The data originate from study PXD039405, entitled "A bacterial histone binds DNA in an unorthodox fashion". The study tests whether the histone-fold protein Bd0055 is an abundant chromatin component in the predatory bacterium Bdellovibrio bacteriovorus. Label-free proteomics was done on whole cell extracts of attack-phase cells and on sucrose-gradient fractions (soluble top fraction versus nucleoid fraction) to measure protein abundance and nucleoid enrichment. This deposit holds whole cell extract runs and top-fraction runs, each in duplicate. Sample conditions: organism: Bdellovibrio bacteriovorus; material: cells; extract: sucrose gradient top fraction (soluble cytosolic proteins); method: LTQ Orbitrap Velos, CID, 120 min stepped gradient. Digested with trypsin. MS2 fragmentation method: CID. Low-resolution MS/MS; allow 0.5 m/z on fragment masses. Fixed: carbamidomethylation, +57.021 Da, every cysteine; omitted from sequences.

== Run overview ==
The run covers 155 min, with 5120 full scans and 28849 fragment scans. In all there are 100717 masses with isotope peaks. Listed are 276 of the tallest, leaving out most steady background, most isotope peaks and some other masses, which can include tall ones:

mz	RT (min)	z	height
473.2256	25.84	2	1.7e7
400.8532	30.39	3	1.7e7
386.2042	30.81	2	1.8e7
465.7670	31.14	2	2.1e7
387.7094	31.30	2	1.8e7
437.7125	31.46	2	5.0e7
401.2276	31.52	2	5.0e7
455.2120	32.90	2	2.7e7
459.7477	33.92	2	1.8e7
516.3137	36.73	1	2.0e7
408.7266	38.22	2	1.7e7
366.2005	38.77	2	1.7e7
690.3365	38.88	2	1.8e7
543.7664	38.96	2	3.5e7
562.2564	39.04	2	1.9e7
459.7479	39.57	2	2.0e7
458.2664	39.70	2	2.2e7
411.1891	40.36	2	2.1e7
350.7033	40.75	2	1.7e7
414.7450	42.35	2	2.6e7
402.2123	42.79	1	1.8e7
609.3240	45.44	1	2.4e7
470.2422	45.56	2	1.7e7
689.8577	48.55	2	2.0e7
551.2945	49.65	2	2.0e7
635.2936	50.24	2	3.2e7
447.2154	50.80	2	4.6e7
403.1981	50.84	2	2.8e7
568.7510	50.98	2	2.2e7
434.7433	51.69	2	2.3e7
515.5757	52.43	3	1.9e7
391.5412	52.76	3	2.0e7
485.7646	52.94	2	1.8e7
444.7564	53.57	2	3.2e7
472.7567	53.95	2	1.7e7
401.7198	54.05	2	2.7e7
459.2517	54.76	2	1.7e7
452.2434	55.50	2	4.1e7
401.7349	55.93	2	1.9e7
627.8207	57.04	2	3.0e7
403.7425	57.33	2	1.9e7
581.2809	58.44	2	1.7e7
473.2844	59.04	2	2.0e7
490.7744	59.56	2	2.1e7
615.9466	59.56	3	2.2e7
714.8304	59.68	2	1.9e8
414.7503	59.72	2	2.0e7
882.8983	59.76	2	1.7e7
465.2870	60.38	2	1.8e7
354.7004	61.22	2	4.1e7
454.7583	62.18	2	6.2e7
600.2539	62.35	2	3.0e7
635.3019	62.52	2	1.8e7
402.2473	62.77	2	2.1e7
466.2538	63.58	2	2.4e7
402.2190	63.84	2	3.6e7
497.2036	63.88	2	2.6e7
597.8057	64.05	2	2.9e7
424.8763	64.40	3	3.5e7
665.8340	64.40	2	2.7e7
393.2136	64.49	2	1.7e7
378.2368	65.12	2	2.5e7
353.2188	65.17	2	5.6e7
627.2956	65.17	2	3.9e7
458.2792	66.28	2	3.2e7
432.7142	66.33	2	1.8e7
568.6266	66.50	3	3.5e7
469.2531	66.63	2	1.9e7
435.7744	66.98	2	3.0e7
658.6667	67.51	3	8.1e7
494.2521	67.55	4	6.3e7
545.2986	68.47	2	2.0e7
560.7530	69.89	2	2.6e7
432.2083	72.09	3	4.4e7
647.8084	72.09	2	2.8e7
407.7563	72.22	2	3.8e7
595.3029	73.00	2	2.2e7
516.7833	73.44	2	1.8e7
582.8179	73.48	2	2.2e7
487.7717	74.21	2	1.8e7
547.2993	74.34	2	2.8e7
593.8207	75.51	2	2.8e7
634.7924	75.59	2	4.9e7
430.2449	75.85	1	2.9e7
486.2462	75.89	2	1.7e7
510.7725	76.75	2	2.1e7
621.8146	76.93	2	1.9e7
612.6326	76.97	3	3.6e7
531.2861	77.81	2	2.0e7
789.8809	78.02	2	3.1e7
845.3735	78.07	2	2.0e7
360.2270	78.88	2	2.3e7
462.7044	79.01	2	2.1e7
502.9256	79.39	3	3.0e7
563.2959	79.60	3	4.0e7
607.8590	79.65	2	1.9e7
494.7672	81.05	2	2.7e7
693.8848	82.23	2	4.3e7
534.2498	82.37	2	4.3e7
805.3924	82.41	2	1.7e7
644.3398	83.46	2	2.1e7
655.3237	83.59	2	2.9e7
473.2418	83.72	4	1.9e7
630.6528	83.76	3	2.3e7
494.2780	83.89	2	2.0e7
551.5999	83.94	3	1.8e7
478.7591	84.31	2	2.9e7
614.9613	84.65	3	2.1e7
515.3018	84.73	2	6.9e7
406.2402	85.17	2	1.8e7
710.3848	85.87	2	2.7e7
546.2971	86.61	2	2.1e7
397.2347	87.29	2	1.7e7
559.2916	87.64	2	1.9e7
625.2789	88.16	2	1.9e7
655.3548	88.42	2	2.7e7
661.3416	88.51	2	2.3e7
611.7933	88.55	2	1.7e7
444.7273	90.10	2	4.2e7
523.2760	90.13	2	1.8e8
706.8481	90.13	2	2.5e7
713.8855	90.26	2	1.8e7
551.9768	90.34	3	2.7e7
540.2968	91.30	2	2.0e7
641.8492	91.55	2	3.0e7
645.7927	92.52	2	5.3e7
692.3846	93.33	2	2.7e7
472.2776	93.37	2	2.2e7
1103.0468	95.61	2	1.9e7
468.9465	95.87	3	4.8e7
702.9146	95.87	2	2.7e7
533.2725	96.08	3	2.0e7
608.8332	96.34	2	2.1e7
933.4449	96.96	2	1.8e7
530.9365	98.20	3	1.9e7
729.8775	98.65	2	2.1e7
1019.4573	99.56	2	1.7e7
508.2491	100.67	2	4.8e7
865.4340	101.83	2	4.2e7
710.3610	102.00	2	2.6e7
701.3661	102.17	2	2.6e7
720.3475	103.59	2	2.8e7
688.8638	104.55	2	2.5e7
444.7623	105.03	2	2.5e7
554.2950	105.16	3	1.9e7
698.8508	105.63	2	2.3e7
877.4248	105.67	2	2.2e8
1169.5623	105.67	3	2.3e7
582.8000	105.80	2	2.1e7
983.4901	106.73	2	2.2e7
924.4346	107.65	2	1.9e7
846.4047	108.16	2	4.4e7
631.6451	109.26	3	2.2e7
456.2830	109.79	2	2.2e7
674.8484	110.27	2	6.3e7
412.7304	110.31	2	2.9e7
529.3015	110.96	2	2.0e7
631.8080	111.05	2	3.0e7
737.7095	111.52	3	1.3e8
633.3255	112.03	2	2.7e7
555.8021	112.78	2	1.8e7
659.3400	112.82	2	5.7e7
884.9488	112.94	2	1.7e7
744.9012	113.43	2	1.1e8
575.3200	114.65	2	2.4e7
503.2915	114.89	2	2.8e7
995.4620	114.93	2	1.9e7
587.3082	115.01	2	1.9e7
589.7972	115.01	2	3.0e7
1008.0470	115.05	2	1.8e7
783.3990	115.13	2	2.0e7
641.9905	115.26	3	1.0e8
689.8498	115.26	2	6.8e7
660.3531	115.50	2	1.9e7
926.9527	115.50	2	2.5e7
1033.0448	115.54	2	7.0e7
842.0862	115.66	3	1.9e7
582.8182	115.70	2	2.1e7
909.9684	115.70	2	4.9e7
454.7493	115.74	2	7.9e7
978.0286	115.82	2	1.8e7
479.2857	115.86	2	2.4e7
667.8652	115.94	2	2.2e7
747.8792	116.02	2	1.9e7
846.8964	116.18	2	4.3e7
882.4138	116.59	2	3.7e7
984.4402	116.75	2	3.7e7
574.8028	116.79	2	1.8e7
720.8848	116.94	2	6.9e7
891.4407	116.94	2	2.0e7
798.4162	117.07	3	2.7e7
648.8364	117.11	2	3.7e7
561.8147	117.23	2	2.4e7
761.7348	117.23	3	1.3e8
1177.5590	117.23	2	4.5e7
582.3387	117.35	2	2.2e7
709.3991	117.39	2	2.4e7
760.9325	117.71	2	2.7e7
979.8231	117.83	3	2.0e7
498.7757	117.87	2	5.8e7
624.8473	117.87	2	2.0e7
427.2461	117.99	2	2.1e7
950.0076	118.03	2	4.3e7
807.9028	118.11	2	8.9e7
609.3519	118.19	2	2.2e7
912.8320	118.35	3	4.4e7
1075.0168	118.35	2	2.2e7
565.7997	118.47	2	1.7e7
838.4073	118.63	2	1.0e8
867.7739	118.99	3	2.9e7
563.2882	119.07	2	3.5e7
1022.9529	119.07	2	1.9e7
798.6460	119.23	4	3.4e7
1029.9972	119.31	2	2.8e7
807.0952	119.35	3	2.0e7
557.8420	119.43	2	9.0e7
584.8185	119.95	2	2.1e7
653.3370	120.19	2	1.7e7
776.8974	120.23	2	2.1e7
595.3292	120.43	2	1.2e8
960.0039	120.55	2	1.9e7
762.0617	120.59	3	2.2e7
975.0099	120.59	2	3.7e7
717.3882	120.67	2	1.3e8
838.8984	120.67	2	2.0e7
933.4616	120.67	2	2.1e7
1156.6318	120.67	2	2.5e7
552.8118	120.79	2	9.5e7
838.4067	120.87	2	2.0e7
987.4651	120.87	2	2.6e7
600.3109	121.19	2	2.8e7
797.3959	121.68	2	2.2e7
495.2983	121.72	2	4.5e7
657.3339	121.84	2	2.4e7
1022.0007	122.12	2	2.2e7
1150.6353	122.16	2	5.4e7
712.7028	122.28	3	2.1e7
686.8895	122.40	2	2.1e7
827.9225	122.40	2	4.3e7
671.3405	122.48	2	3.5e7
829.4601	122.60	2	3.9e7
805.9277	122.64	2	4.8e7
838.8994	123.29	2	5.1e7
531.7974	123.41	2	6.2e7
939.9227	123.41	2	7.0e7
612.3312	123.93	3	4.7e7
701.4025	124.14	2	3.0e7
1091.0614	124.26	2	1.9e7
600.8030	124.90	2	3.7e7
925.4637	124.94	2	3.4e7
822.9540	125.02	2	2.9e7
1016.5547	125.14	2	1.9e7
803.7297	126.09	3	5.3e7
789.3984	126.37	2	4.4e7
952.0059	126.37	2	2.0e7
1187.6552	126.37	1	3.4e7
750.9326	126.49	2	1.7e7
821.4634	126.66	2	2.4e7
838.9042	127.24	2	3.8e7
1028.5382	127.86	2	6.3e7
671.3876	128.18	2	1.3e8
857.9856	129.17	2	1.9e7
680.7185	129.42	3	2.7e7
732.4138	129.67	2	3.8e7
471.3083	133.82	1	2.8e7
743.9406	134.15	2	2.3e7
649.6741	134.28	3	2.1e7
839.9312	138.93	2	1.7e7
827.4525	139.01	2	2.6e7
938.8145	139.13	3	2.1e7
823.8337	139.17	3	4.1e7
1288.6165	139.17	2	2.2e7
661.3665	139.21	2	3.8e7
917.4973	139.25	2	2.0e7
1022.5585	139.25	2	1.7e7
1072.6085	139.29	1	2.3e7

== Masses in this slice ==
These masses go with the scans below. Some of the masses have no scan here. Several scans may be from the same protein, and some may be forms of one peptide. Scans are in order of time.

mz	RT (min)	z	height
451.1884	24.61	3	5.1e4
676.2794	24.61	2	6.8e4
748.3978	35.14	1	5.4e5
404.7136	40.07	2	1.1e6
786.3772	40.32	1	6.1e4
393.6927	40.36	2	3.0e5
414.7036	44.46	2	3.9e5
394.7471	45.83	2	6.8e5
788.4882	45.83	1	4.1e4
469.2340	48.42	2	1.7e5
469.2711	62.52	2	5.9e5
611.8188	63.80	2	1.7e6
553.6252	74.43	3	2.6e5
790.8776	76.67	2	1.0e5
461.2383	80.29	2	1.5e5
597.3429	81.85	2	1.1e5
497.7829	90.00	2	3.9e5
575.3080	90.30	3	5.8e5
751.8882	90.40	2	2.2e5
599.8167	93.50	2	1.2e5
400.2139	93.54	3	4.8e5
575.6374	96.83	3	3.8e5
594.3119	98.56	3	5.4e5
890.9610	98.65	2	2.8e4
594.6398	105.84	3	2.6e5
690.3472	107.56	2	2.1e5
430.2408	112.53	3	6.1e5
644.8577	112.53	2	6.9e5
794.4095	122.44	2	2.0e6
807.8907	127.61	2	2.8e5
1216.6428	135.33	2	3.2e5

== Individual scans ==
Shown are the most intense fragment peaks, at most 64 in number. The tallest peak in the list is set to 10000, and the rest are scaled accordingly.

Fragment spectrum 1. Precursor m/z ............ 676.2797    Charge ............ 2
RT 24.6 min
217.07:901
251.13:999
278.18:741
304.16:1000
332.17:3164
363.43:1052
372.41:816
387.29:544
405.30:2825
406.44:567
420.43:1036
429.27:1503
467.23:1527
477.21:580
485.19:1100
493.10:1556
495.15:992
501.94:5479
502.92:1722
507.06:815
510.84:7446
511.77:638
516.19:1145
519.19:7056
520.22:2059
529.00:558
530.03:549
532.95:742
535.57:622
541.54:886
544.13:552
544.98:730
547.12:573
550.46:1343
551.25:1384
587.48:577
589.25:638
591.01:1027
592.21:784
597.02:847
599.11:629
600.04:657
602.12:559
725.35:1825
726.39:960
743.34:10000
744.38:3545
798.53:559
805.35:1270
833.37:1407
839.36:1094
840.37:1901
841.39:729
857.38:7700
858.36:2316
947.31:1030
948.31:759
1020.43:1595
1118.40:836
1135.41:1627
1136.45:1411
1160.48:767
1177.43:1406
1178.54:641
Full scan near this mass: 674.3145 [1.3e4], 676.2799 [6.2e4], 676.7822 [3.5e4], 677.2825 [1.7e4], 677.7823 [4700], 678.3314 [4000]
Peptide call: SEDYNSHNTER
Assignment confidence: 99%
Interpreted peaks: y3 (405.30); y4 (519.19); y6 (743.34); y6^2 (372.41); y7 (857.38); y7^2 (429.27); y8 (1020.43); y8^2 (510.84); y9 (1135.41); b2 (217.07); b3 (332.17); b4 (495.15); b7 (833.37); b8 (947.31); b10 (1177.43); b10^2 (589.25); y3-18 (387.29); y6-18 (725.35); y7-18 (839.36); y7-17 (840.37); y8-18^2 (501.94); y9-17 (1118.40); b4-18 (477.21); b10-17 (1160.48); a4 (467.23); a7 (805.35); y2 or a3 (304.16); y3 M+1 (406.44); y4 M+1 (520.22); y6-18 M+1 (726.39); y6 M+1 (744.38); y7-17 M+1 (841.39); y7 M+1 (858.36); b8 M+1 (948.31); y9 M+1 (1136.45); b10 M+1 (1178.54)

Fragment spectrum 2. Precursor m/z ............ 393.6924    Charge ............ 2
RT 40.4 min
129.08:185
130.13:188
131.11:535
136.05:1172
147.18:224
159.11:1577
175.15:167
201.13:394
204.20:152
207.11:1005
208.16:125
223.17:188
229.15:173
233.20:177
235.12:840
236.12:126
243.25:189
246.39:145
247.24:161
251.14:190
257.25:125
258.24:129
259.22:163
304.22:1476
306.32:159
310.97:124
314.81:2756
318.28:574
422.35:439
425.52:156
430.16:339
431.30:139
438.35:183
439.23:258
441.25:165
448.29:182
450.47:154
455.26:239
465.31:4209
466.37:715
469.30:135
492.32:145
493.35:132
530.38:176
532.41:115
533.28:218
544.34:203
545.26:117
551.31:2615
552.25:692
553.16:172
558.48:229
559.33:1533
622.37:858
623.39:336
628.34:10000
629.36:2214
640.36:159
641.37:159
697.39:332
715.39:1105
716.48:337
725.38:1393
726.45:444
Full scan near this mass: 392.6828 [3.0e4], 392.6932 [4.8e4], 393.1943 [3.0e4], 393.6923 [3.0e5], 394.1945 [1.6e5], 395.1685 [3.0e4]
Peptide call: ASYFNGK
Assignment confidence: 99%
Interpreted peaks: y1 (147.18); y3 (318.28); y4 (465.31); y5 (628.34); y5^2 (314.81); y6 (715.39); b2 (159.11); y6-18 (697.39); b3-18 (304.22); b6-18 (622.37); a2 (131.11); imm Y (136.05); y4 M+1 (466.37); y5 M+1 (629.36); y6 M+1 (716.48)

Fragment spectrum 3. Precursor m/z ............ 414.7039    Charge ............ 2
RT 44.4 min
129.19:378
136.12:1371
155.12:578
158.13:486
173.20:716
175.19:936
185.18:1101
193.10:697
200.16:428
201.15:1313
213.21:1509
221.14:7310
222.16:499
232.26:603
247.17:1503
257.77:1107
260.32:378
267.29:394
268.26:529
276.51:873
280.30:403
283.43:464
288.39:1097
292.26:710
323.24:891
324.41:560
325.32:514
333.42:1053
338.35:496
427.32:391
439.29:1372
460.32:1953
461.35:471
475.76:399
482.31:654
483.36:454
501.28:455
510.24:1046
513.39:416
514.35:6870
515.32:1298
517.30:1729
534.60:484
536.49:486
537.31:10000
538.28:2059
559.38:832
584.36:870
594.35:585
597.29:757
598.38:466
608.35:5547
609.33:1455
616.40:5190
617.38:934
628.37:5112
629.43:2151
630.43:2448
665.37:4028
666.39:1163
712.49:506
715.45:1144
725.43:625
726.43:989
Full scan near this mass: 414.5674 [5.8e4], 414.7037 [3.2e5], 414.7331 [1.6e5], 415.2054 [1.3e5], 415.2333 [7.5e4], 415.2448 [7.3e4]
Peptide call: YGAFASGR
Assignment confidence: 99%
Interpreted peaks: y1 (175.19); y2 (232.26); y5 (537.31); y6 (608.35); y7 (665.37); y7^2 (333.42); b2 (221.14); b3 (292.26); b4 (439.29); b5 (510.24); b6 (597.29); y1-17 (158.13); a2 (193.10); a5 (482.31); y5 M+1 (538.28); y6 M+1 (609.33); y7 M+1 (666.39)

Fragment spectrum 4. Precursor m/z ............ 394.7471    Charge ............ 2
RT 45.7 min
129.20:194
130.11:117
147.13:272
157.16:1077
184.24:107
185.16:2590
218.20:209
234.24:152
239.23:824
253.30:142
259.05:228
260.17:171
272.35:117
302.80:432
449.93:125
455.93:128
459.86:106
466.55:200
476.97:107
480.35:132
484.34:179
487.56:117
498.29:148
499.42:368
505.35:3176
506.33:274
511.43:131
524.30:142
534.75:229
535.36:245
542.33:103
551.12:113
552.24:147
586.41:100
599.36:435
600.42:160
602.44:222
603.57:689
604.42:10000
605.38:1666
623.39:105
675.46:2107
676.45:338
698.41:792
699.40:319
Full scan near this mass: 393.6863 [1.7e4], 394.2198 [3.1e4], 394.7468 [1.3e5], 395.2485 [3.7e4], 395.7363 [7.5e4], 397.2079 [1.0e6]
Peptide call: IAVITGSK
Assignment confidence: 99%
Interpreted peaks: y1 (147.13); y5 (505.35); y6 (604.42); y6^2 (302.80); y7 (675.46); b2 (185.16); a2 (157.16); y5 M+1 (506.33); y6 M+1 (605.38); y7 M+1 (676.45)

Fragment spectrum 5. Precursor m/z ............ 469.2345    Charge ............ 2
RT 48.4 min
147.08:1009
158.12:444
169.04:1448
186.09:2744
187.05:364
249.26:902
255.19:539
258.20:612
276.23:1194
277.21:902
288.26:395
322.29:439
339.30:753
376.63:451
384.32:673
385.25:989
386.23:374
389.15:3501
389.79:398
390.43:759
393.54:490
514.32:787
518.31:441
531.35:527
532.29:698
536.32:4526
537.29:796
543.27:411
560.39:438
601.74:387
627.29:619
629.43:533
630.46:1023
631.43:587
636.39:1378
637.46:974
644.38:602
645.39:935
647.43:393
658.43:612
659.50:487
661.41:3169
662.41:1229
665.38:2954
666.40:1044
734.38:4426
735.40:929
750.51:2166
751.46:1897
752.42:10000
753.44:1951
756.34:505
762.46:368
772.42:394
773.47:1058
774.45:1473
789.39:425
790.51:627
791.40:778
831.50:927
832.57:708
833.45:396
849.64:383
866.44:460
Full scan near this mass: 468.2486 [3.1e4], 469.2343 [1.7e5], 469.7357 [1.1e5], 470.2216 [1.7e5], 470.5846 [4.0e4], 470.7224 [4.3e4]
Peptide call: ANSEFLEK
Assignment confidence: 99%
Interpreted peaks: y1 (147.08); y2 (276.23); y3 (389.15); y4 (536.32); y5 (665.38); y6 (752.42); y7 (866.44); b2 (186.09); b7 (791.40); y2-18 (258.20); y4-18 (518.31); y5-18 (647.43); b2-17 (169.04); b3-18 (255.19); b4-17 (385.25); b5-17 (532.29); b6-18 (644.38); b6-17 (645.39); b7-17 (774.45); a2 (158.12); y4 M+1 (537.29); y5 M+1 (666.40); y6 M+1 (753.44)

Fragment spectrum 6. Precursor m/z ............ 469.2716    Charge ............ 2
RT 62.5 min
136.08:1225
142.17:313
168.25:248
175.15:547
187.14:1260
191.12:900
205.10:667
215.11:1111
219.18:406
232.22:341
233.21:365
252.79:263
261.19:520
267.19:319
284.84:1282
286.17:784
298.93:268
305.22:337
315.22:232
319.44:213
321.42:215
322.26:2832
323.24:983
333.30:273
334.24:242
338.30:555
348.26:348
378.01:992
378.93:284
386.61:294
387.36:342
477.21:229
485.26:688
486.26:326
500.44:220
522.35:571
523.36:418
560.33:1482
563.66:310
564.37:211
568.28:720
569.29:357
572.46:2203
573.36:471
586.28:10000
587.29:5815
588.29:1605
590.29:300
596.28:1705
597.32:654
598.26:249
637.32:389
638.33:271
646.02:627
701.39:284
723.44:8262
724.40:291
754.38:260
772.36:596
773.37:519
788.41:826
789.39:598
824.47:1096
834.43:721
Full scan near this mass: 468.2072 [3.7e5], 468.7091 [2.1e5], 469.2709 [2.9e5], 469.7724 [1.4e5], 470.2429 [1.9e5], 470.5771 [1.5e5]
Peptide call: ITYVISGGK
Assignment confidence: 99%
Interpreted peaks: y3 (261.19); y4 (348.26); y6 (560.33); y7 (723.44); y8 (824.47); b2 (215.11); b3 (378.01); b4 (477.21); b5 (590.29); b5-18 (572.46); a2 or y2-17 (187.14); imm Y (136.08); b3 M+1 (378.93); b5-18 M+1 (573.36); y7 M+1 (724.40)

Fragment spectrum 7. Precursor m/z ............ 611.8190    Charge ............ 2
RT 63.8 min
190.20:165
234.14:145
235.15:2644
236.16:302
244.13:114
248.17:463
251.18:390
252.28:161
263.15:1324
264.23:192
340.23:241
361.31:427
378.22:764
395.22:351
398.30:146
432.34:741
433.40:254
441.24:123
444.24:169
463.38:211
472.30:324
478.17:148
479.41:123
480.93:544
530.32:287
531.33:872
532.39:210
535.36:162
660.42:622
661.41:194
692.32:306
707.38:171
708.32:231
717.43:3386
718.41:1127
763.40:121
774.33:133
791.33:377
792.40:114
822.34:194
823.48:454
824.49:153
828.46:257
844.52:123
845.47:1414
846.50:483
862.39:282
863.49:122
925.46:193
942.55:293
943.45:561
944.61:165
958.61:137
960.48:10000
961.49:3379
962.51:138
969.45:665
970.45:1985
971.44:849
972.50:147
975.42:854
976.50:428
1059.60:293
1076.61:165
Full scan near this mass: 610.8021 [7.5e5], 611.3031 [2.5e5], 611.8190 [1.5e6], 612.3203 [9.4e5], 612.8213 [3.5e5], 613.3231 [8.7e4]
Peptide call: YVDQGEVAITK
Assignment confidence: 99%
Interpreted peaks: y2 (248.17); y3 (361.31); y4 (432.34); y5 (531.33); y6 (660.42); y7 (717.43); y8 (845.47); y9 (960.48); y9^2 (480.93); y10^2 (530.32); b2 (263.15); b3 (378.22); b6 (692.32); b7 (791.33); b8 (862.39); b9 (975.42); y8-17 (828.46); y9-18 (942.55); y9-17 (943.45); a2 (235.15); y4 M+1 (433.40); y5 M+1 (532.39); y6 M+1 (661.41); y7 M+1 (718.41); b7 M+1 (792.40); y8 M+1 (846.50); b8 M+1 (863.49); y9-17 M+1 (944.61); y9 M+1 (961.49); b9 M+1 (976.50)

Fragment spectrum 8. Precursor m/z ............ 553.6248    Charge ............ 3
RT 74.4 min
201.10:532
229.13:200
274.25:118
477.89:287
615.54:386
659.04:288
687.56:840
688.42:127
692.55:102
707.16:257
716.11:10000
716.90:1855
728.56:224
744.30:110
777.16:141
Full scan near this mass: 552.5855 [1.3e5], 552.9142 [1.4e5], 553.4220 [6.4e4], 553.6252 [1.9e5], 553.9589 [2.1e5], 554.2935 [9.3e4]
Peptide call: DLGGSYVLIGHSERR
Assignment confidence: 90%
Interpreted peaks: y10^2 (615.54); y11^2 (659.04); y12^2 (687.56); y13^2 (716.11); y13^3 (477.89); b2 (229.13); y13-18^2 (707.16); a2 (201.10)

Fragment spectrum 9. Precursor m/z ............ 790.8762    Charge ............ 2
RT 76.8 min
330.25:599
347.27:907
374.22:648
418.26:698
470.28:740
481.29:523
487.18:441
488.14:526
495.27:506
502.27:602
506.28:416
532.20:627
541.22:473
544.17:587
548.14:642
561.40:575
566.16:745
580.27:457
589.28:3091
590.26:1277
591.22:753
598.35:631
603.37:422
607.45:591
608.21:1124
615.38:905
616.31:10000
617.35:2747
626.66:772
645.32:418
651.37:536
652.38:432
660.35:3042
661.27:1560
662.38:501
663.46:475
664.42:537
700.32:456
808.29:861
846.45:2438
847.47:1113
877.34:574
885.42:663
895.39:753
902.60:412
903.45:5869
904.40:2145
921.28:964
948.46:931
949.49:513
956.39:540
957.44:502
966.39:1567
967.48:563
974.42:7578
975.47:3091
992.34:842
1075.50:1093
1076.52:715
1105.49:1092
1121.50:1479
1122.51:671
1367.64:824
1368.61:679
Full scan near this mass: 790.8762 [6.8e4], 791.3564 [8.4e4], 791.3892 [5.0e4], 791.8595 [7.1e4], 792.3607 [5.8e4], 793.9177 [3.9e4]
Peptide call: FASAETQWASQQAR
Assignment confidence: 99%
Interpreted peaks: y3 (374.22); y4 (502.27); y5 (589.28); y6 (660.35); y7 (846.45); y8 (974.42); y9 (1075.50); b5 (506.28); b8 (921.28); b9 (992.34); y8-18 (956.39); b5-18 (488.14); b8-18 (903.45); y5 M+1 (590.26); y6 M+1 (661.27); y7 M+1 (847.47); y8 M+1 (975.47); y9 M+1 (1076.52)

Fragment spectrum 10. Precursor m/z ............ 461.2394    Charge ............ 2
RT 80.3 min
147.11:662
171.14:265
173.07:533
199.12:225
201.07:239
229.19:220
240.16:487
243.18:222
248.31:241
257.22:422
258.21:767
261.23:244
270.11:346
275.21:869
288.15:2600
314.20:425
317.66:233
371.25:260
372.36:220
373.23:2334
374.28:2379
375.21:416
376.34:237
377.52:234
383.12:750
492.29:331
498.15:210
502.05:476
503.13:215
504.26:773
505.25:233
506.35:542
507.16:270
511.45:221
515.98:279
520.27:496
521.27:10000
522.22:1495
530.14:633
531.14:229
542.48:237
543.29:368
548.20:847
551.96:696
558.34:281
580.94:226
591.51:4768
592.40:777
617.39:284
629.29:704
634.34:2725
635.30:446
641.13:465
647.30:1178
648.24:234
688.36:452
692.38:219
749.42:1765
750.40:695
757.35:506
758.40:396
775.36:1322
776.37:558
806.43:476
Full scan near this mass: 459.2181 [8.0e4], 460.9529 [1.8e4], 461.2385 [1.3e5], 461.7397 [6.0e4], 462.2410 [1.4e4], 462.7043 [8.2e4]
Peptide call: N(deam)GDIFVQK
Assignment confidence: 99%
Interpreted peaks: y1 (147.11); y2 (275.21); y3 (374.28); y4 (521.27); y5 (634.34); y6 (749.42); y7 (806.43); b2 (173.07); b3 (288.15); b5 (548.20); b6 (647.30); b7 (775.36); y4-17 (504.26); y5-17 (617.39); b3-18 (270.11); b4-18 (383.12); b5-18 (530.14); b6-18 (629.29); b7-18 (757.35); a4 (373.23); a5 (520.27); y4-17 M+1 (505.25); y4 M+1 (522.22); y5 M+1 (635.30); b6 M+1 (648.24); y6 M+1 (750.40); b7 M+1 (776.37)

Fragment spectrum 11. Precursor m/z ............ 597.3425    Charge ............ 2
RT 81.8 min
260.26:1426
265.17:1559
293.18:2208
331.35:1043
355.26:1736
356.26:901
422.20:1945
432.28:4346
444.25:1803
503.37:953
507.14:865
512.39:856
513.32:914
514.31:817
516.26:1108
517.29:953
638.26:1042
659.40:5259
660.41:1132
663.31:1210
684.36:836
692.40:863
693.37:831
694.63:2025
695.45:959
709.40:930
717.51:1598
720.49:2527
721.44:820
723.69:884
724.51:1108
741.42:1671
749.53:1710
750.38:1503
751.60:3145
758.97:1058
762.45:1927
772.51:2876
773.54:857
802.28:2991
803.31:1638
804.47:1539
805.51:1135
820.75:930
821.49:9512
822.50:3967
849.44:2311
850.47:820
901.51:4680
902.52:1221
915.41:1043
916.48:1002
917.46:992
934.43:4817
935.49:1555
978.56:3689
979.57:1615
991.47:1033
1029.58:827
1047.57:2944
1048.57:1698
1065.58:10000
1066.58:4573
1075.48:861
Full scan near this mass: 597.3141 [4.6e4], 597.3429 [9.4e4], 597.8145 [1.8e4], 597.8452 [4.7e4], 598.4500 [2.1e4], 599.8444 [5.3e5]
Peptide call: KSEEYLAILK
Assignment confidence: 99%
Interpreted peaks: y2 (260.26); y4 (444.25); y6 (720.49); y7 (849.44); y8 (978.56); y9 (1065.58); b7 (821.49); b8 (934.43); b9 (1047.57); y3-18 (355.26); b9-18 (1029.58); y6 M+1 (721.44); b7 M+1 (822.50); y7 M+1 (850.47); b8 M+1 (935.49); y8 M+1 (979.57); y9 M+1 (1066.58)

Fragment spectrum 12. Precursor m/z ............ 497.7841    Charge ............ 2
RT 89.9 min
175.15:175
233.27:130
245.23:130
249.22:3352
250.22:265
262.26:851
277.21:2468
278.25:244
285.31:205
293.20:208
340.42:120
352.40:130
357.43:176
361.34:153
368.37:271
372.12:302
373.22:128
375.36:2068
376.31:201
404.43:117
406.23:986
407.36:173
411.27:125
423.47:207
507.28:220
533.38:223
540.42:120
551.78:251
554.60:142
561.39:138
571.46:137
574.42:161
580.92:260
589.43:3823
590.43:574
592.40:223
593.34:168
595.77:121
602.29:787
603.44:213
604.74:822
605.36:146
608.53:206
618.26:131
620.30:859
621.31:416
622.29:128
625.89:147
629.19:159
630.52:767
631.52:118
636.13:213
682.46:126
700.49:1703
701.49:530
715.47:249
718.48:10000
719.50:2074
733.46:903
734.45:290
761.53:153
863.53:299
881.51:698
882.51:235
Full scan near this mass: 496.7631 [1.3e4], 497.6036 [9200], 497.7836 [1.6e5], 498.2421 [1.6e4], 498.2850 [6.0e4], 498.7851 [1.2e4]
Peptide call: LYETLLSR
Assignment confidence: 99%
Interpreted peaks: y2 (262.26); y3 (375.36); y5 (589.43); y6 (718.48); y7 (881.51); b2 (277.21); b3 (406.23); b4 (507.28); b5 (620.30); b6 (733.46); y6-18 (700.49); y7-18 (863.53); b5-18 (602.29); b6-18 (715.47); a2 (249.22); a5 (592.40); y3 M+1 (376.31); b3 M+1 (407.36); y5 M+1 (590.43); b5-18 M+1 (603.44); b5 M+1 (621.31); y6 M+1 (719.50); b6 M+1 (734.45); y7 M+1 (882.51)

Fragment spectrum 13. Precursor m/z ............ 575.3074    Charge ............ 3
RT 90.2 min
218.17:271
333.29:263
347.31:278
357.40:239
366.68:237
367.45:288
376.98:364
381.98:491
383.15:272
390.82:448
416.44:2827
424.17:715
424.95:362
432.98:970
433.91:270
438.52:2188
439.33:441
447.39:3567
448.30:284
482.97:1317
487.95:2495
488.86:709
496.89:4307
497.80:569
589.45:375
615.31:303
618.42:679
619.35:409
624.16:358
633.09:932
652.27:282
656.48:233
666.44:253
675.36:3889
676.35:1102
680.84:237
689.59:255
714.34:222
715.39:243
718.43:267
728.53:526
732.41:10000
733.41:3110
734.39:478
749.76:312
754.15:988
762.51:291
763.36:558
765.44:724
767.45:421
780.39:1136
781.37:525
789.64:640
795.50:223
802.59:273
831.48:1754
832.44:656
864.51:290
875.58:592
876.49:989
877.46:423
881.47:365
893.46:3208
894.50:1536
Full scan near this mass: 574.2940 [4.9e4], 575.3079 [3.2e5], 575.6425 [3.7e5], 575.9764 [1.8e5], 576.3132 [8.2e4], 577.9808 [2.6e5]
Peptide call: QPHVNGFLVGGASLEAK
Assignment confidence: 99%
Interpreted peaks: y2 (218.17); y6 (618.42); y7 (675.36); y8 (732.41); y8^2 (366.68); y9 (831.48); y9^2 (416.44); b7 (780.39); b8 (893.46); b8^2 (447.39); b9^2 (496.89); b12^2 (589.45); b13^2 (633.09); b15^2 (754.15); b6-18 (615.31); b7-17 (763.36); b8-17 (876.49); b8-18^2 (438.52); b9-18^2 (487.95); y7 M+1 (676.35); y8 M+1 (733.41); b7 M+1 (781.37); y9 M+1 (832.44); b8-17 M+1 (877.46); b8 M+1 (894.50)

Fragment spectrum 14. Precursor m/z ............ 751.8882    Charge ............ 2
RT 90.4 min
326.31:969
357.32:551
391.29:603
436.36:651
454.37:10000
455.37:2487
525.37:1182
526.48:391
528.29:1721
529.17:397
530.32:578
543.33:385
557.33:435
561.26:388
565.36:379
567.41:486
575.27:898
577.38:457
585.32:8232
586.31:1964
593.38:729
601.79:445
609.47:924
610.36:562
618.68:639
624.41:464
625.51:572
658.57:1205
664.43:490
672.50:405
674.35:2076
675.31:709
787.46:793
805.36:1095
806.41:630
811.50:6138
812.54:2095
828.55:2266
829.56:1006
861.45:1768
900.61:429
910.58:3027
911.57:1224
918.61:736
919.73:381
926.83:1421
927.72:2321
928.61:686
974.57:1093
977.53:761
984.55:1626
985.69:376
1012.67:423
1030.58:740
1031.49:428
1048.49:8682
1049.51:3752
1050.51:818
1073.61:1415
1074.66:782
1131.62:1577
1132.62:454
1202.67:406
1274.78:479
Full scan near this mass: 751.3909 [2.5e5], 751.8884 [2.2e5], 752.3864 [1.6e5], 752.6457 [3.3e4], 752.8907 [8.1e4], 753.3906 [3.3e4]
Peptide call: DLGGSYVLIGHSER
Assignment confidence: 99%
Interpreted peaks: y3 (391.29); y4 (528.29); y5 (585.32); y7 (811.50); y8 (910.58); y9 (1073.61); y11^2 (609.47); y12 (1274.78); b6 (593.38); b8 (805.36); b9 (918.61); b6-18 (575.27); b7-18 (674.35); b8-18 (787.46); b9-18 (900.61); a6 (565.36); a7 (664.43); y4 M+1 (529.17); y5 M+1 (586.31); b7-18 M+1 (675.31); b8 M+1 (806.41); y7 M+1 (812.54); y8 M+1 (911.57); b9 M+1 (919.73); y9 M+1 (1074.66)

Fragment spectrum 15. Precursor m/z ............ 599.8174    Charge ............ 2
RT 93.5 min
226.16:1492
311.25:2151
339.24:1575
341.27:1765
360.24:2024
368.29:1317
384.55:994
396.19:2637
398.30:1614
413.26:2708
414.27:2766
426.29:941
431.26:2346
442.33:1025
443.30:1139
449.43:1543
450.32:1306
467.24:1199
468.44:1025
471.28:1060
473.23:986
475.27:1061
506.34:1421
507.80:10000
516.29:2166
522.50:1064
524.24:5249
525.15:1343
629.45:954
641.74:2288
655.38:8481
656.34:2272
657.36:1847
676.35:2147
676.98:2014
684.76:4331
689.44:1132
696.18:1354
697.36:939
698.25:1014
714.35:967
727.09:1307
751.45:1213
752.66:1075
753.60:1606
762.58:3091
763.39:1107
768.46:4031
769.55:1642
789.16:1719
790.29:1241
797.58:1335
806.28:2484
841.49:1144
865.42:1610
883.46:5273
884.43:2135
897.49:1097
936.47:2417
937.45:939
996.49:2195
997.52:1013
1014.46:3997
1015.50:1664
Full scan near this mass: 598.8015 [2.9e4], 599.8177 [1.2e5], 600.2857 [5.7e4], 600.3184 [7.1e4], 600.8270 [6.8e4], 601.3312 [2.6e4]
Peptide call: ALMDLLGSGGHK
Assignment confidence: 99%
Interpreted peaks: y3 (341.27); y4 (398.30); y7 (655.38); y8 (768.46); y9 (883.46); y9^2 (442.33); y10 (1014.46); y10^2 (507.80); b4 (431.26); b7 (714.35); y5-18 (467.24); y8-17 (751.45); y10-18 (996.49); b4-18 (413.26); b10-18 (897.49); a5 (516.29); y7 M+1 (656.34); y8 M+1 (769.55); y9 M+1 (884.43); y10 M+1 (1015.50)

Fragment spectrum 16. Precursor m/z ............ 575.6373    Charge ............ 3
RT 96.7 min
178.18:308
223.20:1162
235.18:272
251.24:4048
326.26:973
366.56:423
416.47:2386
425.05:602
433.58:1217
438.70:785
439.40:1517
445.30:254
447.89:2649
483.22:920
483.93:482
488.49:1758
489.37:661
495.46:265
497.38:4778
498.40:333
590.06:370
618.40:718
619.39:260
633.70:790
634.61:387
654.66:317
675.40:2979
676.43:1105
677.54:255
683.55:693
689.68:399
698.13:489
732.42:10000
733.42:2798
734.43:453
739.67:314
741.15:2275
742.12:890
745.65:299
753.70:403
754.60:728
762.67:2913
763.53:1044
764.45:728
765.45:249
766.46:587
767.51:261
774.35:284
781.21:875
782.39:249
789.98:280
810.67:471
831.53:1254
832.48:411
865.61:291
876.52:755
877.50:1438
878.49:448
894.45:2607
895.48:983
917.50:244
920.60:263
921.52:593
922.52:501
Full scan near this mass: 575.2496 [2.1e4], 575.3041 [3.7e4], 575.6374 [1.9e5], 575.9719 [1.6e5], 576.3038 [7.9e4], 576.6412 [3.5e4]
Relative to scan 13, this peptide measures about 0.99 Da heavier. Shared peaks include scan 13's b9^2, b15^2, y6, y7, y8, y9 and y9^2.
Peptide call: QPHVN(deam)GFLVGGASLEAK
Assignment confidence: 98%
Interpreted peaks: y6 (618.40); y7 (675.40); y8 (732.42); y9 (831.53); y9^2 (416.47); b8 (894.45); b8^2 (447.89); b9^2 (497.38); b15^2 (754.60); b9-18^2 (488.49); y6 M+1 (619.39); y7 M+1 (676.43); y8 M+1 (733.42); y9 M+1 (832.48); b8 M+1 (895.48)

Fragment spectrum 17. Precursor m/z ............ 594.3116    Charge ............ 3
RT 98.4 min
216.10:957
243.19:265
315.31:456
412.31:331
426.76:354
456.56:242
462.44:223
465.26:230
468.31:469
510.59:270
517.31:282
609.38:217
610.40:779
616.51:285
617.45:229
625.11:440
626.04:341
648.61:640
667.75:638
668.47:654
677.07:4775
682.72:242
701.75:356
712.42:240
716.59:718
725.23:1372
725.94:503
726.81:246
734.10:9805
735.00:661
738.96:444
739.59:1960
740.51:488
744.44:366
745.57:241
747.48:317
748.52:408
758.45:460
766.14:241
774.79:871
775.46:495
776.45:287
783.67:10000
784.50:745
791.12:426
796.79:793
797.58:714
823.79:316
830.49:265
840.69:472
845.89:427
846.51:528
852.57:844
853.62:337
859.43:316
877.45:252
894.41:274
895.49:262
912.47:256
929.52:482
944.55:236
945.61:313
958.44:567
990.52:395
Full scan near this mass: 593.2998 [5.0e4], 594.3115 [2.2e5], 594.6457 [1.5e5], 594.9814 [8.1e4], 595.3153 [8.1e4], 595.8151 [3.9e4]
Peptide call: TNVNGTENVLEAAIHAK
Assignment confidence: 99%
Interpreted peaks: y6 (610.40); y7 (739.59); y8 (852.57); y13^2 (677.07); y14^2 (734.10); y15^2 (783.67); b2 (216.10); b3 (315.31); b8 (830.49); b9 (929.52); y14-18^2 (725.23); y15-18^2 or y15-17^2 (774.79); y7 M+1 (740.51); y8 M+1 (853.62)

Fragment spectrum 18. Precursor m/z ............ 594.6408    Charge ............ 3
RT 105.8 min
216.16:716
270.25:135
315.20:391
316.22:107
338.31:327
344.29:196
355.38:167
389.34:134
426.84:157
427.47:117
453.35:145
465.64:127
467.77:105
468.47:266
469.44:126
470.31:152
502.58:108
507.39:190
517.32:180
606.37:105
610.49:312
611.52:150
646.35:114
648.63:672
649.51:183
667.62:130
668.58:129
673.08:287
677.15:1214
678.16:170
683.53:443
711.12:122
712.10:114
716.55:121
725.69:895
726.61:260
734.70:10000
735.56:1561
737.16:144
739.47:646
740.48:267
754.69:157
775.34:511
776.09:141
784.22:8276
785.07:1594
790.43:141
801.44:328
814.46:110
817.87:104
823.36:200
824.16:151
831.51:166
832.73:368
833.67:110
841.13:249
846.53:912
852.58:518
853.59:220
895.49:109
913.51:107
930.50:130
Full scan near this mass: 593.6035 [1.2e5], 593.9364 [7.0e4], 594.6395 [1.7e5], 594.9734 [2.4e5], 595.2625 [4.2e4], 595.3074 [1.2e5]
Against scan 17, this peptide measures about 0.99 Da heavier. Recurring here: that scan's b2, b3, y6, y7, y8 and y13^2.
Peptide call: TNVN(deam)GTENVLEAAIHAK
Assignment confidence: 80%
Other contenders: TNVNGTEN(deam)VLEAAIHAK, probability 15%
Interpreted peaks (top candidate): y4 (468.47); y6 (610.49); y7 (739.47); y8 (852.58); y12^2 (648.63); y13^2 (677.15); y14^2 (734.70); y15^2 (784.22); y16^2 (841.13); b2 (216.16); b3 (315.20); y3-17 (338.31); y14-18^2 (725.69); y6 M+1 (611.52); y7 M+1 (740.48); y8 M+1 (853.59)

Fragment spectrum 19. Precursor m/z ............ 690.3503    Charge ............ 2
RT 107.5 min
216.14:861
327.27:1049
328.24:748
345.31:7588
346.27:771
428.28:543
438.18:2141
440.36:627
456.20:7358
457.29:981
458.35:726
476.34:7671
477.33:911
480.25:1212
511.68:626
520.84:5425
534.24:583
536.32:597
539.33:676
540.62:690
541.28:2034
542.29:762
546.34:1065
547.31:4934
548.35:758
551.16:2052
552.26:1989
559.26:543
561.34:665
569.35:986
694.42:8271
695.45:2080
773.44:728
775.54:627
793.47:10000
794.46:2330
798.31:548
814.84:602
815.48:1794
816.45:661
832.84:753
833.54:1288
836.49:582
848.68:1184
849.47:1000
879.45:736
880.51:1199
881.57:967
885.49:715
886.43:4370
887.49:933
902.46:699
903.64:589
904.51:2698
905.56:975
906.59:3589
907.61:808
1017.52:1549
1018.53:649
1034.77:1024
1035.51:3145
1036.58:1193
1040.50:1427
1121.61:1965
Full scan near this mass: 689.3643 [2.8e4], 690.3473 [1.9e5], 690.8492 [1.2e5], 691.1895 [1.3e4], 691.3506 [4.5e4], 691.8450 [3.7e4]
Peptide call: EESQLVFAMPTK
Assignment confidence: 99%
Interpreted peaks: y3 (345.31); y4 (476.34); y5 (547.31); y6 (694.42); y7 (793.47); y8 (906.59); y9 (1034.77); y10 (1121.61); y10^2 (561.34); b7 (833.54); b8 (904.51); b9 (1035.51); y3-18 (327.27); y7-18 (775.54); b4-18 (456.20); b5-18 (569.35); b7-18 (815.48); b8-18 (886.43); b9-18 (1017.52); a5 (559.26); y4 M+1 (477.33); y5 M+1 (548.35); y6 M+1 (695.45); y7 M+1 (794.46); b8 M+1 (905.56); y8 M+1 (907.61); b9 M+1 (1036.58)

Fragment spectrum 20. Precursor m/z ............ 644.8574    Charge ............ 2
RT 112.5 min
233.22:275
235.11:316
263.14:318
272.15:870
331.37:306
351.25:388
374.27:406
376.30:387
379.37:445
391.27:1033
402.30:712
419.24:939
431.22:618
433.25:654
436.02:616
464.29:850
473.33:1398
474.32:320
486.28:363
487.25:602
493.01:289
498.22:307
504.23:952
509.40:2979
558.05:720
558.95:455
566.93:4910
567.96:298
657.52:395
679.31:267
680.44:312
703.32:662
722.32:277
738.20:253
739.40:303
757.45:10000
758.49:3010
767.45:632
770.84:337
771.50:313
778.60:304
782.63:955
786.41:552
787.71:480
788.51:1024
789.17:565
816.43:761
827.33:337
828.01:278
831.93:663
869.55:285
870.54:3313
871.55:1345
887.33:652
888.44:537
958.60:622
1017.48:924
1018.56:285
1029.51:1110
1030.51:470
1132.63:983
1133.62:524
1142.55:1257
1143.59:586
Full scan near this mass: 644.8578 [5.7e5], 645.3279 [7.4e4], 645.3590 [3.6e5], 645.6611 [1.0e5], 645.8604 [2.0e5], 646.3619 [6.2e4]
Peptide call: GVDFIFHAAALK
Assignment confidence: 99%
Interpreted peaks: y3 (331.37); y4 (402.30); y5 (473.33); y7 (757.45); y7^2 (379.37); y8 (870.54); y9 (1017.48); y9^2 (509.40); y10 (1132.63); y10^2 (566.93); b3 (272.15); b4 (419.24); b6 (679.31); b7 (816.43); b9 (958.60); b10 (1029.51); b11 (1142.55); y7-18 (739.40); a4 (391.27); a5 (504.23); a7 (788.51); y5 M+1 (474.32); y7 M+1 (758.49); y8 M+1 (871.55); y9 M+1 (1018.56); b10 M+1 (1030.51); y10 M+1 (1133.62); b11 M+1 (1143.59)

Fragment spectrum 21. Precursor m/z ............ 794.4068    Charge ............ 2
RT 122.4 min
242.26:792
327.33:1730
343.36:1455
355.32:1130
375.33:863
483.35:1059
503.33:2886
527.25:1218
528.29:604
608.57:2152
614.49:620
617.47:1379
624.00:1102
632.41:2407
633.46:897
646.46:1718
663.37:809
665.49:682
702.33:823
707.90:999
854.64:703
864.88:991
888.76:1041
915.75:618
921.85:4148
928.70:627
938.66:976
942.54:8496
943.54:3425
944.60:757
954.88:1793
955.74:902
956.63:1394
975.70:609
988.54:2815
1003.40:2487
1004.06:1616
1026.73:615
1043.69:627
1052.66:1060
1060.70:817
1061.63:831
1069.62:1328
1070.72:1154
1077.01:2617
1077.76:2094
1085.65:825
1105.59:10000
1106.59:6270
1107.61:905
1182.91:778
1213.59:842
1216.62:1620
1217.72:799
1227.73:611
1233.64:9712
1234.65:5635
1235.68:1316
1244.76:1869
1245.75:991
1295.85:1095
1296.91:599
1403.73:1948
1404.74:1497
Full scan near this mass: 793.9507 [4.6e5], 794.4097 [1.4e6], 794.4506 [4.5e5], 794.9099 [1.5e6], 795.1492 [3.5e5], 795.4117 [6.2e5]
Peptide call: ALGIQYFYEGALDK
Assignment confidence: 99%
Interpreted peaks: y3 (375.33); y5 (503.33); y6 (632.41); y8 (942.54); y9 (1105.59); y10 (1233.64); y10^2 (617.47); y12 (1403.73); y12^2 (702.33); b3 (242.26); b4 (355.32); b5 (483.35); b6 (646.46); b8 (956.63); b9 (1085.65); b11 (1213.59); y6-18 (614.49); y10-17 (1216.62); a4 (327.33); a8 (928.70); y6 M+1 (633.46); y8 M+1 (943.54); y9 M+1 (1106.59); y10-17 M+1 (1217.72); y10 M+1 (1234.65); y12 M+1 (1404.74)

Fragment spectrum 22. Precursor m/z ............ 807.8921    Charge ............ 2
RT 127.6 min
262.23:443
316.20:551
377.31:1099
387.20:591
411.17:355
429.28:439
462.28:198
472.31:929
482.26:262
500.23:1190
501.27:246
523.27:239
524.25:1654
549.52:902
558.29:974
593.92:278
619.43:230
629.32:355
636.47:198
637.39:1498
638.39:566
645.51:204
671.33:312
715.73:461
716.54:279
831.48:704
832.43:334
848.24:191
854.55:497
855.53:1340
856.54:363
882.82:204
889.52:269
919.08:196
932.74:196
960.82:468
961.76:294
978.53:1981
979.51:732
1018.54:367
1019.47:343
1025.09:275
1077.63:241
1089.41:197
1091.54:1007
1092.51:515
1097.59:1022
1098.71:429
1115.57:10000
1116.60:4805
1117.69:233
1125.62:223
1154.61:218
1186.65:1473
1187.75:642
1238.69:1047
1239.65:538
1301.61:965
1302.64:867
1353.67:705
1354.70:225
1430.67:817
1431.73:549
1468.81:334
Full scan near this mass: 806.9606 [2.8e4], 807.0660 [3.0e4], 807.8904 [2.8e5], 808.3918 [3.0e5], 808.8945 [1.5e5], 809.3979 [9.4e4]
Peptide call: no confident match

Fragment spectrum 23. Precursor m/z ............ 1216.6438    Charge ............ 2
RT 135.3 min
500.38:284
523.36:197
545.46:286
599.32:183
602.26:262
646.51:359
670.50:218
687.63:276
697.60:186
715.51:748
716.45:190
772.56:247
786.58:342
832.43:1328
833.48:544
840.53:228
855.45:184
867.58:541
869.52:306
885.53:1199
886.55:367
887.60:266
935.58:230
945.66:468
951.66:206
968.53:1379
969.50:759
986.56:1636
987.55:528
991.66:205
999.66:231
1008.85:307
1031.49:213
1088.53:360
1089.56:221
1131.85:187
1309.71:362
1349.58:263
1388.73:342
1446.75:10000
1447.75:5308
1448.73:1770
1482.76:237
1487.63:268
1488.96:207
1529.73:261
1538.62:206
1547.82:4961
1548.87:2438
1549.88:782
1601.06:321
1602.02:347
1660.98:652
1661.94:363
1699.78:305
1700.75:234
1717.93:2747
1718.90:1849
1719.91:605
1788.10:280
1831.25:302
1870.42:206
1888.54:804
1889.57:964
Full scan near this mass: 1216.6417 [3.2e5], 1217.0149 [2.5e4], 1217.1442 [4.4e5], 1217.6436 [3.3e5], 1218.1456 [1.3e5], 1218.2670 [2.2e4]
Peptide call: VAFVQGLGLTPMLCIGETLQER
Assignment confidence: 99%
Interpreted peaks: y5 (646.51); y7 (832.43); y8 (945.66); y11 (1349.58); y12 (1446.75); y13 (1547.82); y14 (1660.98); y15 (1717.93); b6 (602.26); b7 (715.51); b8 (772.56); b9 (885.53); b10 (986.56); b15 (1601.06); y9-17 (1088.53); y13-18 (1529.73); b7-18 (697.60); b9-18 (867.58); b10-18 (968.53); b13-18 (1309.71); b7 M+1 (716.45); y7 M+1 (833.48); b9 M+1 (886.55); b10-18 M+1 (969.50); b10 M+1 (987.55); y9-17 M+1 (1089.56); y12 M+1 (1447.75); y13 M+1 (1548.87); b15 M+1 (1602.02); y14 M+1 (1661.94); y15 M+1 (1718.90)

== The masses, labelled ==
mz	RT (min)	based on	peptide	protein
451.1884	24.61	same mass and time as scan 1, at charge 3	SEDYNSHNTER	capE
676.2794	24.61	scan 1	SEDYNSHNTER	capE
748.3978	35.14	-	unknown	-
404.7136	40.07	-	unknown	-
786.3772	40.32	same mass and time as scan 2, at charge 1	ASYFNGK	capE
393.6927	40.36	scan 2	ASYFNGK	capE
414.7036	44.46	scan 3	YGAFASGR	Uncharacterized protein (Q6MPM1)
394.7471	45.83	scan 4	IAVITGSK	Uncharacterized protein (Q6MPM1)
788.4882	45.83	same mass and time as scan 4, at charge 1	IAVITGSK	Uncharacterized protein (Q6MPM1)
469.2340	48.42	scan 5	ANSEFLEK	Putative disulphide-isomerase (Q6MNB8)
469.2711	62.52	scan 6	ITYVISGGK	Putative disulphide-isomerase (Q6MNB8)
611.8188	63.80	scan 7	YVDQGEVAITK	capE
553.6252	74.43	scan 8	DLGGSYVLIGHSERR	tpiA
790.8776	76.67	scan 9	FASAETQWASQQAR	Putative disulphide-isomerase (Q6MNB8)
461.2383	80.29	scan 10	N(deam)GDIFVQK	capE
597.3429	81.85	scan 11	KSEEYLAILK	Putative disulphide-isomerase (Q6MNB8)
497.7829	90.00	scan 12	LYETLLSR	capE
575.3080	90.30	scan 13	QPHVNGFLVGGASLEAK	tpiA
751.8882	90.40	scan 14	DLGGSYVLIGHSER	tpiA
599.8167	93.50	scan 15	ALMDLLGSGGHK	capE
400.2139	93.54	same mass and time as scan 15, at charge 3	ALMDLLGSGGHK	capE
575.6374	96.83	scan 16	QPHVN(deam)GFLVGGASLEAK	tpiA
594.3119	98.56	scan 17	TNVNGTENVLEAAIHAK	capE
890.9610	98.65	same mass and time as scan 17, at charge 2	TNVNGTENVLEAAIHAK	capE
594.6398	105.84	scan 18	TNVN(deam)GTENVLEAAIHAK (site uncertain)	capE
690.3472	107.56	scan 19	EESQLVFAMPTK	Putative disulphide-isomerase (Q6MNB8)
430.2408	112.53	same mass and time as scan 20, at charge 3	GVDFIFHAAALK	capE
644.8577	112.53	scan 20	GVDFIFHAAALK	capE
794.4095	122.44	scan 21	ALGIQYFYEGALDK	Uncharacterized protein (Q6MPM1)
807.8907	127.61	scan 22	unknown	-
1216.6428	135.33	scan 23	VAFVQGLGLTPMLCIGETLQER	tpiA

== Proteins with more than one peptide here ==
- Scans 1, 2, 7, 10, 12, 15, 17, 18 and 20: 8 peptides of UDP-glucose 4-epimerase (capE, Q6MME2). These scans cover residues 2-8, 76-87, 102-118, 221-228, 240-251, 263-270 and 297-318 of its 347 residues.
- Scans 3, 4 and 21: 3 peptides of Uncharacterized protein (Bd0827, Q6MPM1). These scans cover residues 65-72, 82-95 and 169-176 of its 176 residues.
- Scans 5, 6, 9, 11 and 19: 5 peptides of Putative disulphide-isomerase (Bd1341, Q6MNB8). These scans cover residues 65-76, 100-108, 298-311, 315-324 and 364-371 of its 557 residues.
- Scans 8, 13, 14, 16 and 23: 4 peptides of Triosephosphate isomerase (tpiA, Q6MP18). These scans cover residues 83-97, 111-132 and 217-233 of its 241 residues.